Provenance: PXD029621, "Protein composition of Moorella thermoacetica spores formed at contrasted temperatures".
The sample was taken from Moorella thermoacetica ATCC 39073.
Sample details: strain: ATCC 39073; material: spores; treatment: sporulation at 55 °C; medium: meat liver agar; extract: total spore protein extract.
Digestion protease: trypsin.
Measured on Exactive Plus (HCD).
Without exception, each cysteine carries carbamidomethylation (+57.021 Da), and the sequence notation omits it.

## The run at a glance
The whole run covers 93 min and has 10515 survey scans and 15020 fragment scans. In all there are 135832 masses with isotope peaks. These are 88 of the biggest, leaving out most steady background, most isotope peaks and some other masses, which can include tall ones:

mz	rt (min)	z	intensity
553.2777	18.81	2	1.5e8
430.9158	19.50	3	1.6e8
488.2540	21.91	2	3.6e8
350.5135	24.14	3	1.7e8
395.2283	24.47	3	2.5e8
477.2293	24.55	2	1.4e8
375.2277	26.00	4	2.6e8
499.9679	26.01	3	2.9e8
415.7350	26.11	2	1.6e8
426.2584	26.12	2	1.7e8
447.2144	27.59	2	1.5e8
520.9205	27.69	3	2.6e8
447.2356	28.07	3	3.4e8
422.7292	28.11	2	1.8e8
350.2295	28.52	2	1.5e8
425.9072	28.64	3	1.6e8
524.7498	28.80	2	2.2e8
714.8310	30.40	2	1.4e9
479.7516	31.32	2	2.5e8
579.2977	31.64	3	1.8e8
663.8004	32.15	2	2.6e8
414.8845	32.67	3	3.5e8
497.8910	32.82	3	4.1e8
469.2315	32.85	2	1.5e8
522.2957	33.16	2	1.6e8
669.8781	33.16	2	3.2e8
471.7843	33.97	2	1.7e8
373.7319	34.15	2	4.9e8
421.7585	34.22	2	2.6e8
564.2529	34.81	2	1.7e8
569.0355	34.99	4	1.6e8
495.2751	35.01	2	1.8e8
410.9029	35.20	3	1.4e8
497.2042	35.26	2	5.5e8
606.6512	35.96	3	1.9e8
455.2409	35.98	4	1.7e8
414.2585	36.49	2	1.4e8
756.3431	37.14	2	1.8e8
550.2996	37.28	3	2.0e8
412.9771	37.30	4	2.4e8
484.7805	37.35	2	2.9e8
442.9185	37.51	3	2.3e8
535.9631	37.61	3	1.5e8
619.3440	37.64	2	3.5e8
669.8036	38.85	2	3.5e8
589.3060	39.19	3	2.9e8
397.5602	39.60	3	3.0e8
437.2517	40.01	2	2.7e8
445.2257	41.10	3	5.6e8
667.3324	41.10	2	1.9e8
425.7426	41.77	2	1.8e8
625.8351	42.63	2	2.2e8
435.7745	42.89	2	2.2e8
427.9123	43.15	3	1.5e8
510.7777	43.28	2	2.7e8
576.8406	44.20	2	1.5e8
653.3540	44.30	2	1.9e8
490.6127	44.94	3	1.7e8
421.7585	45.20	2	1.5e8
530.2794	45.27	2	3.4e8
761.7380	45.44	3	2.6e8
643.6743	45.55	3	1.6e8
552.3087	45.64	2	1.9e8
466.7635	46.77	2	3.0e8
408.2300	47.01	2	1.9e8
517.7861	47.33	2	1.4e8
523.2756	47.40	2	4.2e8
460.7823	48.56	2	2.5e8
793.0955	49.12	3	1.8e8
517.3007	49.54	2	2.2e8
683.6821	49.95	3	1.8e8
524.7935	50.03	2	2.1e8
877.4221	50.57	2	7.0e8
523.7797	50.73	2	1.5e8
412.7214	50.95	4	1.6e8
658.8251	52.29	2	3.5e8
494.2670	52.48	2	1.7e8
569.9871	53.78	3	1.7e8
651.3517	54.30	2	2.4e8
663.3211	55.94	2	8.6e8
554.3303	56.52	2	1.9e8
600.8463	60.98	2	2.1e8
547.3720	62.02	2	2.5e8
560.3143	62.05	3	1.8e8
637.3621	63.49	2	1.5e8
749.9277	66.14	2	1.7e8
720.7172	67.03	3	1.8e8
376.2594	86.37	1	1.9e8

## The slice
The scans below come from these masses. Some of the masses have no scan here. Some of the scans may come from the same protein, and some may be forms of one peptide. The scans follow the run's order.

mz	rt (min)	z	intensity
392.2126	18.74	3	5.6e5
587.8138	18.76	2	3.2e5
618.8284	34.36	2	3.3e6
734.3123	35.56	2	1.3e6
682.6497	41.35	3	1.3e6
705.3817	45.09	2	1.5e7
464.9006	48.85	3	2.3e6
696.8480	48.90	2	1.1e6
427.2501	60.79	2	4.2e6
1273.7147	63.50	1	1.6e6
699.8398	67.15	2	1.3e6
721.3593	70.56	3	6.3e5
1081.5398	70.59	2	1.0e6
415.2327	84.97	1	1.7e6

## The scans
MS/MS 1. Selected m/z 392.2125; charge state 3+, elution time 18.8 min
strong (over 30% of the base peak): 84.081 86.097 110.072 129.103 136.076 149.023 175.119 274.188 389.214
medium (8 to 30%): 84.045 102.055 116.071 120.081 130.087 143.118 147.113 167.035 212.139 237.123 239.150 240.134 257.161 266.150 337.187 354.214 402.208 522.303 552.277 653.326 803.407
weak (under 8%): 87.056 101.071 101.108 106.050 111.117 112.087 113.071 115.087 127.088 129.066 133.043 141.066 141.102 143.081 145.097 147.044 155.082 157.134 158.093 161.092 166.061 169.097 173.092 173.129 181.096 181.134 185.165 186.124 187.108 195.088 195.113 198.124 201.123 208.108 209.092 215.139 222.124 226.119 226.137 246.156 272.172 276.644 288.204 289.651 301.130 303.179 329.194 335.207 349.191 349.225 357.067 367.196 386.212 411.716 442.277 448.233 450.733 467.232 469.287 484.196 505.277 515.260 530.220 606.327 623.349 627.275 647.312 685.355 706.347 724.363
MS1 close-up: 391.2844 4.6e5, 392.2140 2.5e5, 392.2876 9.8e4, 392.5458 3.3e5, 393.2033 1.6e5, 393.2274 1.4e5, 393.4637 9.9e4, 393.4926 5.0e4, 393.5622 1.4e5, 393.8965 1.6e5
Annotated peaks: 84.05 imm. Q-NH3 | 84.08 imm. K-NH3 | 101.07 imm. Q | 101.11 a1 | 112.09 imm. R-NH3 | 136.08 imm. Y | 158.09 y1-NH3 | 169.10 b3-NH3++ | 175.12 y1 | 195.11 y3++ | 226.14 b4++ | 239.15 b2-H2O | 240.13 b2-NH3 | 257.16 b2 | 266.15 PPA internal | 274.19 y2 | 276.64 y4++ | 337.19 b3-NH3 | 354.21 b3 | 367.20 PPAT internal | 386.21 parent-H2O+++ | 389.21 y3 | 402.21 y7-H2O++ | 450.73 y8-H2O++ | 505.28 b5-NH3 | 522.30 b5 | 552.28 y4 | 606.33 b6-NH3 | 623.35 b6 | 653.33 y5 | 706.35 y6-H2O | 724.36 y6 | 803.41 y7-H2O
ID: KQPPATYDVR (almost certain)
Protein: Uncharacterized protein (Moth_0695, Q2RKM5)

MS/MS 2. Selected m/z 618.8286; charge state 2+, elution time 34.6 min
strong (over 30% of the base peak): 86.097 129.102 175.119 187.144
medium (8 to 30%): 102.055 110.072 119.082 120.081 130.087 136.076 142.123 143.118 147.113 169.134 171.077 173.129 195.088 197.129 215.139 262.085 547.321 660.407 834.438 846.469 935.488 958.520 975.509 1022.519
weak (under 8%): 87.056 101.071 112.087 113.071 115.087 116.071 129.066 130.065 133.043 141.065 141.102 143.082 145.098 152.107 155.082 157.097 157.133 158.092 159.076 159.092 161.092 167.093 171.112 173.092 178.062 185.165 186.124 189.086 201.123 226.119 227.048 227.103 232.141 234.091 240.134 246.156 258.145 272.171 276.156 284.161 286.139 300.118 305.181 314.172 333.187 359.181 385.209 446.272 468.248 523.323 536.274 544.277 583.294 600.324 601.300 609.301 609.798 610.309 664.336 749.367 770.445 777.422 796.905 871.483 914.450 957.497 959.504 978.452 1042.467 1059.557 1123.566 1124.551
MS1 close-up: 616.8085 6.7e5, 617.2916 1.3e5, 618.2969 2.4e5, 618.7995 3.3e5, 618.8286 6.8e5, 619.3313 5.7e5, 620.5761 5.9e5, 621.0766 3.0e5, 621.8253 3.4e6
Annotated peaks: 86.10 imm. L/I | 101.07 imm. Q | 102.06 imm. E | 129.10 y1-H2O | 130.09 y1-NH3 | 147.11 y1 | 187.14 a2 | 197.13 b2-H2O | 215.14 b2 | 258.15 y2-H2O | 276.16 y2 | 284.16 b3-H2O | 385.21 b4-H2O | 468.25 y8++ | 536.27 y4 | 664.34 y5 | 770.45 y7-CH4SO | 777.42 y6 | 834.44 y7 | 871.48 y8-CH4SO | 935.49 y8 | 958.52 y9-CH4SO | 1022.52 y9 | 1123.57 y10
ID: ITSTGLQM(+15.99)IEK (almost certain)
Protein: Uncharacterized protein (Moth_0695, Q2RKM5)
Likely co-fragmented peptide: TCEGEITTLGR/2 at m/z 618.80, with 175.12 y1 | 232.14 y2 | 262.09 b2 | 446.27 y4 | 547.32 y5 | 660.41 y6 | 846.47 y8 | 975.51 y9

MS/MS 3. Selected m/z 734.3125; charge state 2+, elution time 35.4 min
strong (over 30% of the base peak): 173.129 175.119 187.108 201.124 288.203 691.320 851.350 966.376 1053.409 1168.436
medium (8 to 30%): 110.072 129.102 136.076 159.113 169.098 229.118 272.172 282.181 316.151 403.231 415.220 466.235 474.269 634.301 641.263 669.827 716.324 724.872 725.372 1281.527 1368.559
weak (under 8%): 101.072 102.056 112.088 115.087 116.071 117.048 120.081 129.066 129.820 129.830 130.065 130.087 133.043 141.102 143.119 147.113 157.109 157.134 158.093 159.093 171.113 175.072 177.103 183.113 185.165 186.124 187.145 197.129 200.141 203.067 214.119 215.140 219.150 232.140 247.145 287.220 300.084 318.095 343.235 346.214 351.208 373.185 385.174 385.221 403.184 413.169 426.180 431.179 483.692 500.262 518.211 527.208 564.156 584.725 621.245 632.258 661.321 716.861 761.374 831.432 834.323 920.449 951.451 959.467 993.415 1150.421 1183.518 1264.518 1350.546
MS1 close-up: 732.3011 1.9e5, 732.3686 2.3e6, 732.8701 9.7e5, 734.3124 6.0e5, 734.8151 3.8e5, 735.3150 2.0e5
Annotated peaks: 112.09 imm. R-NH3 | 133.04 imm. C(cam) | 157.11 y1-H2O | 158.09 y1-NH3 | 159.11 a2 | 169.10 b2-H2O | 173.13 SL-CO internal | 175.07 DS-CO internal | 175.12 y1 | 183.11 SL-H2O internal | 187.11 b2 | 201.12 SL internal | 203.07 DS internal | 229.12 LD internal | 282.18 b3-H2O | 288.20 y2 | 300.08 DSD-H2O internal | 316.15 SLD internal | 318.10 DSD internal | 385.22 y3-H2O | 403.18 SLDS internal | 403.23 y3 | 415.22 b4 | 426.18 y7++ | 431.18 LDSD internal | 474.27 y4 | 483.69 y8++ | 527.21 y9++ | 584.73 y10++ | 632.26 y11-H2O++ | 634.30 y5 | 641.26 y11++ | 691.32 y6 | 834.32 b8 | 851.35 y7 | 966.38 y8 | 1053.41 y9 | 1150.42 y10-H2O | 1168.44 y10 | 1281.53 y11 | 1350.55 y12-H2O | 1368.56 y12
ID: VSLDSDCGCADLR (almost certain)
Protein: Purine phosphorylase, family 2 (Moth_1847, Q2RHE2)

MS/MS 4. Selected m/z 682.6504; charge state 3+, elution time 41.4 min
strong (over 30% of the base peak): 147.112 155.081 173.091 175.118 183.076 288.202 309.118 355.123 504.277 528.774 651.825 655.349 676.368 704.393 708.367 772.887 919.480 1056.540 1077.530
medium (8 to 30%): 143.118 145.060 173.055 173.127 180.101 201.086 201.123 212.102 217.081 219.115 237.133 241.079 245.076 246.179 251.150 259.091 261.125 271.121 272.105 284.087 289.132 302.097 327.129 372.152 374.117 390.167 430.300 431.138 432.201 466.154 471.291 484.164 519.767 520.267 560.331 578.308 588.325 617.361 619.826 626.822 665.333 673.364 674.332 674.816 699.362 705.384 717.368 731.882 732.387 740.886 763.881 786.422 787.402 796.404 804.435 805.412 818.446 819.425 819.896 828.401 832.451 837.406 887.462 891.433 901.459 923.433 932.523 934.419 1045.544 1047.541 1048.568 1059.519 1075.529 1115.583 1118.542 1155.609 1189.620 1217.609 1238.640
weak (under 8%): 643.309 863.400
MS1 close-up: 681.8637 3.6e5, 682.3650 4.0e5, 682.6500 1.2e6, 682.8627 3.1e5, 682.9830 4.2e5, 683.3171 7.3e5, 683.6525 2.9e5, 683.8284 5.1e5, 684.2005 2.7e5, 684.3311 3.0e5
Annotated peaks: 145.06 GD-CO internal | 173.06 GD internal | 173.09 a2 | 173.13 SI-CO internal | 175.12 y1 | 183.08 b2-H2O | 201.09 b2 | 201.12 SI internal | 217.08 SE internal | 237.13 VH internal | 241.08 EE-H2O internal | 245.08 DE internal | 259.09 EE internal | 261.13 IM(+15.99) internal | 284.09 GDE-H2O internal | 288.20 y2 | 302.10 GDE internal | 355.12 b4-H2O | 374.12 DEE internal | 390.17 EIM(+15.99) internal | 431.14 GDEE internal | 484.16 b5-H2O | 504.28 y4 | 519.77 y9-H2O++ | 520.27 y9-H2O++ 13C | 528.77 y9++ | 578.31 y10++ | 617.36 y5 | 619.83 y11-CH4SO++ | 643.31 y11-NH3++ | 651.83 y11++ | 676.37 y12-CH4SO++ | 699.36 y12-H2O++ | 704.39 y6 | 708.37 y12++ | 740.89 y13-CH4SO++ | 763.88 y13-H2O++ | 772.89 y13++ | 805.41 y14-CH4SO++ | 828.40 y14-H2O++ | 832.45 y7 | 837.41 y14++ | 891.43 y16-CH4SO++ | 919.48 y8 | 923.43 y16++ | 1056.54 y9 | 1155.61 y10 | 1238.64 y11-CH4SO
ID: EAGDEEIM(+15.99)VHSQSISELR (almost certain)
Protein: Uncharacterized protein (Moth_0695, Q2RKM5)

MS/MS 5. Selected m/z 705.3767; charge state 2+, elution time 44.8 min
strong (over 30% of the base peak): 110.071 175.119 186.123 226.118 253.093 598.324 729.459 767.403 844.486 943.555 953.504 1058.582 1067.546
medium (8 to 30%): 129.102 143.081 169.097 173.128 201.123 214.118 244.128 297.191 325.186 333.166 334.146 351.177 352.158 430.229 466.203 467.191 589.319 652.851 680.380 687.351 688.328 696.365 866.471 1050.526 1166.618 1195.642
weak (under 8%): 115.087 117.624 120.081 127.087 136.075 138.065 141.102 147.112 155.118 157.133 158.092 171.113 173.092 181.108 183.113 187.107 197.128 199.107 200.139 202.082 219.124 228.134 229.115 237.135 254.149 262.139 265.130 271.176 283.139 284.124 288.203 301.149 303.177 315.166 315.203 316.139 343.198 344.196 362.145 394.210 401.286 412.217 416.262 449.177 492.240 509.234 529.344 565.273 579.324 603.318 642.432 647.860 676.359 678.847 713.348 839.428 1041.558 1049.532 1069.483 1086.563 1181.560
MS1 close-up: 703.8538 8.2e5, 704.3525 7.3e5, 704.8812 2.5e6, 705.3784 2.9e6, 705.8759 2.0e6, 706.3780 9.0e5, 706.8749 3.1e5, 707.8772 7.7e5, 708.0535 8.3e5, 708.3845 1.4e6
Annotated peaks: 115.09 a2 | 136.08 imm. Y | 143.08 b2 | 158.09 y1-NH3 | 175.12 y1 | 226.12 b3-H2O | 244.13 b3 | 283.14 VNS-H2O internal | 301.15 VNS internal | 303.18 y2 | 315.17 TVN internal | 315.20 a4 | 325.19 b4-H2O | 343.20 b4 | 416.26 y3 | 579.32 y4 | 696.37 parent-H2O++ | 713.35 b8-NH3 | 767.40 y6 | 866.47 y7 | 953.50 y8 | 1049.53 y9-H2O | 1050.53 y9-NH3 | 1067.55 y9 | 1166.62 y10
ID: AATVNSVSTYLQR (highly likely)
Protein: Uncharacterized protein (Moth_0695, Q2RKM5)
Likely co-fragmented peptide: NVHDVDSLQLIR/2 at m/z 704.88, with 214.12 b2 | 288.20 y2 | 351.18 b3 | 401.29 y3 | 466.20 b4 | 529.34 y4 | 565.27 b5 | 642.43 y5 | 729.46 y6 | 844.49 y7 | 943.56 y8 | 1058.58 y9 | 1195.64 y10

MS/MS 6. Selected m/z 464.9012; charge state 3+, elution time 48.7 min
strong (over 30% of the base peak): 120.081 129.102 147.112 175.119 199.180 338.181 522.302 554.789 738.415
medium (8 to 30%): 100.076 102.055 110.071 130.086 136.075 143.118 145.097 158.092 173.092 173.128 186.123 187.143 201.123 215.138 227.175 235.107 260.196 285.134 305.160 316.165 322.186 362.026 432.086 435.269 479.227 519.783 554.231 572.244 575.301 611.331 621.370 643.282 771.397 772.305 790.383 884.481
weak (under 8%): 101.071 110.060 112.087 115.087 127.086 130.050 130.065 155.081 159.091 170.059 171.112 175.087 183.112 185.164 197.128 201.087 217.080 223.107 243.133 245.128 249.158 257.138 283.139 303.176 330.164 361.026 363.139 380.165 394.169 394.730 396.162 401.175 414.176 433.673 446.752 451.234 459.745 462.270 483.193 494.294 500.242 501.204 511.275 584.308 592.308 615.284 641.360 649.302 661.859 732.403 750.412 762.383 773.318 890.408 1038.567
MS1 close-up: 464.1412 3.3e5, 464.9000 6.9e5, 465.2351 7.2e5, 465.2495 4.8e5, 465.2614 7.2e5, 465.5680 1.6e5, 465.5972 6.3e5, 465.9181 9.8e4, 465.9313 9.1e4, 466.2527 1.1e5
Annotated peaks: 102.06 imm. E | 110.07 imm. H | 112.09 imm. R-NH3 | 120.08 imm. F | 158.09 y1-NH3 | 175.12 y1 | 257.14 a2 | 285.13 b2 | 305.16 y2-NH3 | 322.19 y2 | 396.16 b3-H2O | 414.18 b3 | 435.27 y3 | 483.19 b4-H2O | 501.20 b4 | 522.30 y4 | 554.23 b5-H2O | 572.24 b5 | 615.28 a6 | 621.37 y5 | 643.28 b6 | 732.40 y6-H2O | 750.41 y6
ID: HFESAAEVSLFR (almost certain)
Protein: Purine phosphorylase, family 2 (Moth_1847, Q2RHE2)

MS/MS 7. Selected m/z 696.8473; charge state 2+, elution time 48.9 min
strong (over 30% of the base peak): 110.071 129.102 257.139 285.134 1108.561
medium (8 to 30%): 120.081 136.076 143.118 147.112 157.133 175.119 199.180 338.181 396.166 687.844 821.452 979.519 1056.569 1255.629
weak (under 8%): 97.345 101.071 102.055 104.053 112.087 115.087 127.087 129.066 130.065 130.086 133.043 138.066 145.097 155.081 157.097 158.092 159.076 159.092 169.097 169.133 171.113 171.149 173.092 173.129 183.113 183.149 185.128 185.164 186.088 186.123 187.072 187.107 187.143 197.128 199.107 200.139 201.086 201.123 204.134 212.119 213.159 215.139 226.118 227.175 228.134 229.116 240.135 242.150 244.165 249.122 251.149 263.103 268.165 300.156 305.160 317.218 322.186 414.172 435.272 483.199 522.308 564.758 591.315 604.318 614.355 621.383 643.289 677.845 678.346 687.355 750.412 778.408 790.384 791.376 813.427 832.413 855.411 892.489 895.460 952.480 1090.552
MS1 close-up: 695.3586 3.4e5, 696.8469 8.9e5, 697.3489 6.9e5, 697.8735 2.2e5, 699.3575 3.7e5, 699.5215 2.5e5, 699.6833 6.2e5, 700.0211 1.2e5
Same neutral mass as scan 6, at another charge and at about the same time. Shared peaks include that scan's b2, b3, b6, y1, y2, y3, y4 and y6.
Annotated peaks: 102.06 imm. E | 110.07 imm. H | 112.09 imm. R-NH3 | 120.08 imm. F | 158.09 y1-NH3 | 159.08 SA internal | 169.10 VS-H2O internal | 173.09 AE-CO internal | 173.13 SL-CO internal | 175.12 y1 | 183.11 SL-H2O internal | 187.11 VS internal | 201.09 AE internal | 201.12 SL internal | 229.12 EV internal | 257.14 a2 | 285.13 b2 | 300.16 AEV internal | 305.16 y2-NH3 | 322.19 y2 | 396.17 b3-H2O | 414.17 b3 | 435.27 y3 | 483.20 b4-H2O | 522.31 y4 | 643.29 b6 | 687.84 parent-H2O++ | 750.41 y6 | 821.45 y7 | 892.49 y8 | 979.52 y9 | 1090.55 y10-H2O | 1108.56 y10 | 1255.63 y11
ID: HFESAAEVSLFR (almost certain)
Protein: Purine phosphorylase, family 2 (Moth_1847, Q2RHE2)

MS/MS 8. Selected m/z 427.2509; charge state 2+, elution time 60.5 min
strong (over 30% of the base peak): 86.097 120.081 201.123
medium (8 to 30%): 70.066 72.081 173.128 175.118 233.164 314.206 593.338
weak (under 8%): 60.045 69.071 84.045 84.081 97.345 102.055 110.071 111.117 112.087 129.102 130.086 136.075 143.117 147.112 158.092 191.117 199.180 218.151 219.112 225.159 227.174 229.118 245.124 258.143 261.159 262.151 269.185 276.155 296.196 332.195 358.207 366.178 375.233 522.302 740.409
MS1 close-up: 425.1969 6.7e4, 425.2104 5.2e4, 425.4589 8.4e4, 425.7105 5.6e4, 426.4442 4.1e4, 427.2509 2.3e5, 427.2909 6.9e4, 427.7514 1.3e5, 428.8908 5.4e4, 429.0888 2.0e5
Annotated peaks: 60.05 imm. S | 86.10 imm. L/I | 112.09 imm. R-NH3 | 120.08 imm. F | 158.09 y1-NH3 | 173.13 LS-CO internal | 175.12 y1 | 191.12 FA-CO internal | 201.12 LS internal | 219.11 FA internal | 233.16 a2 | 245.12 y2-NH3 | 261.16 b2 | 262.15 y2 | 332.20 b3 | 358.21 y3-NH3 | 366.18 FAF internal | 375.23 y3 | 522.30 y4 | 593.34 y5 | 740.41 y6
ID: LFAFLSR (almost certain)
Protein: Uncharacterized protein (Moth_0695, Q2RKM5)

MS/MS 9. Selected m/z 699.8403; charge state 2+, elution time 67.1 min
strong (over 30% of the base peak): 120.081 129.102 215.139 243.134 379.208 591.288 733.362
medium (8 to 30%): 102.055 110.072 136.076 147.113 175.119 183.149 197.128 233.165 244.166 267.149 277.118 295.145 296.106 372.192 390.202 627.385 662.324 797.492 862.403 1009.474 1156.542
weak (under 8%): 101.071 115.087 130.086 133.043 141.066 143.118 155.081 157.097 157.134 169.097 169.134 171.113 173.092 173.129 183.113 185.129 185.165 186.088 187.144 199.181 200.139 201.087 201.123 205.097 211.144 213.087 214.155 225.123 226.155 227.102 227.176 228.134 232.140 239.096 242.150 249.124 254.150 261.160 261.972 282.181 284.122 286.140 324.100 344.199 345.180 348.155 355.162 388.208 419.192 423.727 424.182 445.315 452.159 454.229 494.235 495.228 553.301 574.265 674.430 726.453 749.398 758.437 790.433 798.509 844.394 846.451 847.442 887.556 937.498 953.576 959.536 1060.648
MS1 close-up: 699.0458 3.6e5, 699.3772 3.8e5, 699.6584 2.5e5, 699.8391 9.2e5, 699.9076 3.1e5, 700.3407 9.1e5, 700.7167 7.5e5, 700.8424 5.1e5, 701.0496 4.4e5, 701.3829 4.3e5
Annotated peaks: 102.06 a1 | 120.08 imm. F | 169.10 AP internal | 173.09 EA-CO internal | 175.12 y1 | 201.09 EA internal | 205.10 FG internal | 213.09 PD internal | 215.14 a2 | 225.12 b2-H2O | 232.14 y2 | 233.17 LF-CO internal | 243.13 b2 | 249.12 FE-CO internal | 261.16 LF internal | 267.15 FF-CO internal | 277.12 FE internal | 284.12 APD internal | 295.15 FF internal | 348.16 FEA internal | 355.16 AAPD internal | 372.19 b3-H2O | 379.21 y3 | 390.20 b3 | 419.19 FEAA internal | 494.24 y4 | 574.27 y5-NH3 | 591.29 y5 | 662.32 y6 | 733.36 y7 | 844.39 y8-H2O | 862.40 y8 | 1009.47 y9 | 1156.54 y10
ID: ELFFEAAPDFGR (almost certain)
Protein: Purine phosphorylase, family 2 (Moth_1847, Q2RHE2)

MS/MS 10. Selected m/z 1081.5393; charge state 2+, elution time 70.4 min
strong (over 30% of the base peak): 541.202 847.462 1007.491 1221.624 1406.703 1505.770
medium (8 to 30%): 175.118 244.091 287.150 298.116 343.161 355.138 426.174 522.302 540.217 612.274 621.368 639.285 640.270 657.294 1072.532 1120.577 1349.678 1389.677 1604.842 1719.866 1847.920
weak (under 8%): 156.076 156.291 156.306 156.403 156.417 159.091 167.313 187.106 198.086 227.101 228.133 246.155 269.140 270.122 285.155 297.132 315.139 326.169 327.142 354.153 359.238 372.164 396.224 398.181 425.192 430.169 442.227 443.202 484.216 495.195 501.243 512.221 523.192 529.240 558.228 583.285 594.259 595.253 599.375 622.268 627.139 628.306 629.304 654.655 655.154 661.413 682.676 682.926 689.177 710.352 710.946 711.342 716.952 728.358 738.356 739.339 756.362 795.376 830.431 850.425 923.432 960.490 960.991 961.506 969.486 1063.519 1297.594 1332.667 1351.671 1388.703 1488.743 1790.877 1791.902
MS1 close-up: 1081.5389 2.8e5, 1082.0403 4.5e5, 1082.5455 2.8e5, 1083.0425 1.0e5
Annotated peaks: 159.09 imm. W | 175.12 y1 | 227.10 PE internal | 244.09 GAD internal | 246.16 y2 | 285.16 VGQ internal | 287.15 a2 | 297.13 b2-H2O | 298.12 b2-NH3 | 326.17 PEV internal | 343.16 GADV internal | 354.15 b3-H2O | 355.14 b3-NH3 | 359.24 y3 | 372.16 b3 | 425.19 b4-H2O | 426.17 b4-NH3 | 430.17 WGAD internal | 443.20 b4 | 522.30 y4 | 540.22 b5-H2O | 541.20 b5-NH3 | 558.23 b5 | 621.37 y5 | 629.30 a6 | 639.29 b6-H2O | 640.27 b6-NH3 | 657.29 b6 | 738.36 b7-H2O | 739.34 b7-NH3 | 756.36 b7 | 795.38 b8-H2O | 830.43 y7-NH3 | 847.46 y7 | 923.43 b9-H2O | 1007.49 y8 | 1072.53 parent-H2O++ | 1120.58 y9 | 1221.62 y10 | 1297.59 b12-H2O | 1349.68 y11 | 1388.70 y12-H2O | 1389.68 y12-NH3 | 1406.70 y12 | 1488.74 y13-NH3 | 1505.77 y13 | 1604.84 y14 | 1719.87 y15 | 1847.92 y17
ID: QWGADVVGQTLCPEVYLAR (almost certain)
Protein: Purine phosphorylase, family 2 (Moth_1847, Q2RHE2)

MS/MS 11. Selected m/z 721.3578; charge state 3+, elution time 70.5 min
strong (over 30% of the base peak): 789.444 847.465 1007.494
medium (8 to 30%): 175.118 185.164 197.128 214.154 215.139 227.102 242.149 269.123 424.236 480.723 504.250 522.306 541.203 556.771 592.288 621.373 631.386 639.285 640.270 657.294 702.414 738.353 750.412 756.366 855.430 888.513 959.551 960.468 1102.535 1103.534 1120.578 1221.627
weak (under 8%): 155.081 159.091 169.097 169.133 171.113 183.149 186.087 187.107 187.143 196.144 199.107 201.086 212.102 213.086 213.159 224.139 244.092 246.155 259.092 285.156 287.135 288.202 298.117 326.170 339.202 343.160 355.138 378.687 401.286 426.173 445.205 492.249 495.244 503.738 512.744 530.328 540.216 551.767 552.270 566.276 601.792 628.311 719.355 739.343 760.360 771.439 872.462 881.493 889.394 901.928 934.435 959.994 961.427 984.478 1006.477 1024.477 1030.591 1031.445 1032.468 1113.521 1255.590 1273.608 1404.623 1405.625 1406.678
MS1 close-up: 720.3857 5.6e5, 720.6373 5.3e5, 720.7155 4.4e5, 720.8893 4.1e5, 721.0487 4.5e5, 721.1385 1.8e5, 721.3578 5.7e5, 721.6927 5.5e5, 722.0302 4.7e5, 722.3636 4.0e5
Same neutral mass as scan 10, in a different charge state and at about the same time. Recurring here: that scan's y1, y2, y4, y5, y7, y8, y9 and y10.
Annotated peaks: 159.09 imm. W | 175.12 y1 | 186.09 GQ internal | 187.14 TL-CO internal | 197.13 TL-H2O internal | 199.11 PE-CO internal | 215.14 TL internal | 227.10 PE internal | 244.09 GAD internal | 246.16 y2 | 269.12 GQT-H2O internal | 285.16 VGQ internal | 287.14 GQT internal | 298.12 b2-NH3 | 326.17 PEV internal | 343.16 GADV internal | 355.14 b3-NH3 | 424.24 y7++ | 426.17 b4-NH3 | 495.24 y8-H2O++ | 504.25 y8++ | 522.31 y4 | 540.22 b5-H2O | 541.20 b5-NH3 | 621.37 y5 | 639.29 b6-H2O | 640.27 b6-NH3 | 657.29 b6 | 738.35 b7-H2O | 739.34 b7-NH3 | 750.41 y6 | 756.37 b7 | 847.47 y7 | 1007.49 y8 | 1024.48 b10-H2O | 1120.58 y9 | 1221.63 y10
ID: QWGADVVGQTLCPEVYLAR (highly likely)
Protein: Purine phosphorylase, family 2 (Moth_1847, Q2RHE2)

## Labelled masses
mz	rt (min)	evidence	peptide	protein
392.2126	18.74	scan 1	KQPPATYDVR	Uncharacterized protein (Q2RKM5)
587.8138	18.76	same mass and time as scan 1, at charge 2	KQPPATYDVR	Uncharacterized protein (Q2RKM5)
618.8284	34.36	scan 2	ITSTGLQM(+15.99)IEK	Uncharacterized protein (Q2RKM5)
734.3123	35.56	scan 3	VSLDSDCGCADLR	Purine phosphorylase, family 2 (Q2RHE2)
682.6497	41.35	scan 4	EAGDEEIM(+15.99)VHSQSISELR	Uncharacterized protein (Q2RKM5)
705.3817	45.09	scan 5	AATVNSVSTYLQR	Uncharacterized protein (Q2RKM5)
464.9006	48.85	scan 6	HFESAAEVSLFR	Purine phosphorylase, family 2 (Q2RHE2)
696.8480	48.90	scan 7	HFESAAEVSLFR	Purine phosphorylase, family 2 (Q2RHE2)
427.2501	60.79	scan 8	LFAFLSR	Uncharacterized protein (Q2RKM5)
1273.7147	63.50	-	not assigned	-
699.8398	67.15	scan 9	ELFFEAAPDFGR	Purine phosphorylase, family 2 (Q2RHE2)
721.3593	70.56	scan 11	QWGADVVGQTLCPEVYLAR	Purine phosphorylase, family 2 (Q2RHE2)
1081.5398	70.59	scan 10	QWGADVVGQTLCPEVYLAR	Purine phosphorylase, family 2 (Q2RHE2)
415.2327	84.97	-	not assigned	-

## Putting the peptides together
- Scans 1, 2, 4, 5 and 8: 5 peptides of Uncharacterized protein (Moth_0695, Q2RKM5). These scans cover residues 28-34, 80-97, 121-130, 141-153 and 169-179 of its 182 residues.
- Scans 3, 6, 7, 9, 10 and 11: 4 peptides of Purine phosphorylase, family 2 (Moth_1847, Q2RHE2). These scans cover residues 176-206, 236-247 and 256-268 of its 283 residues.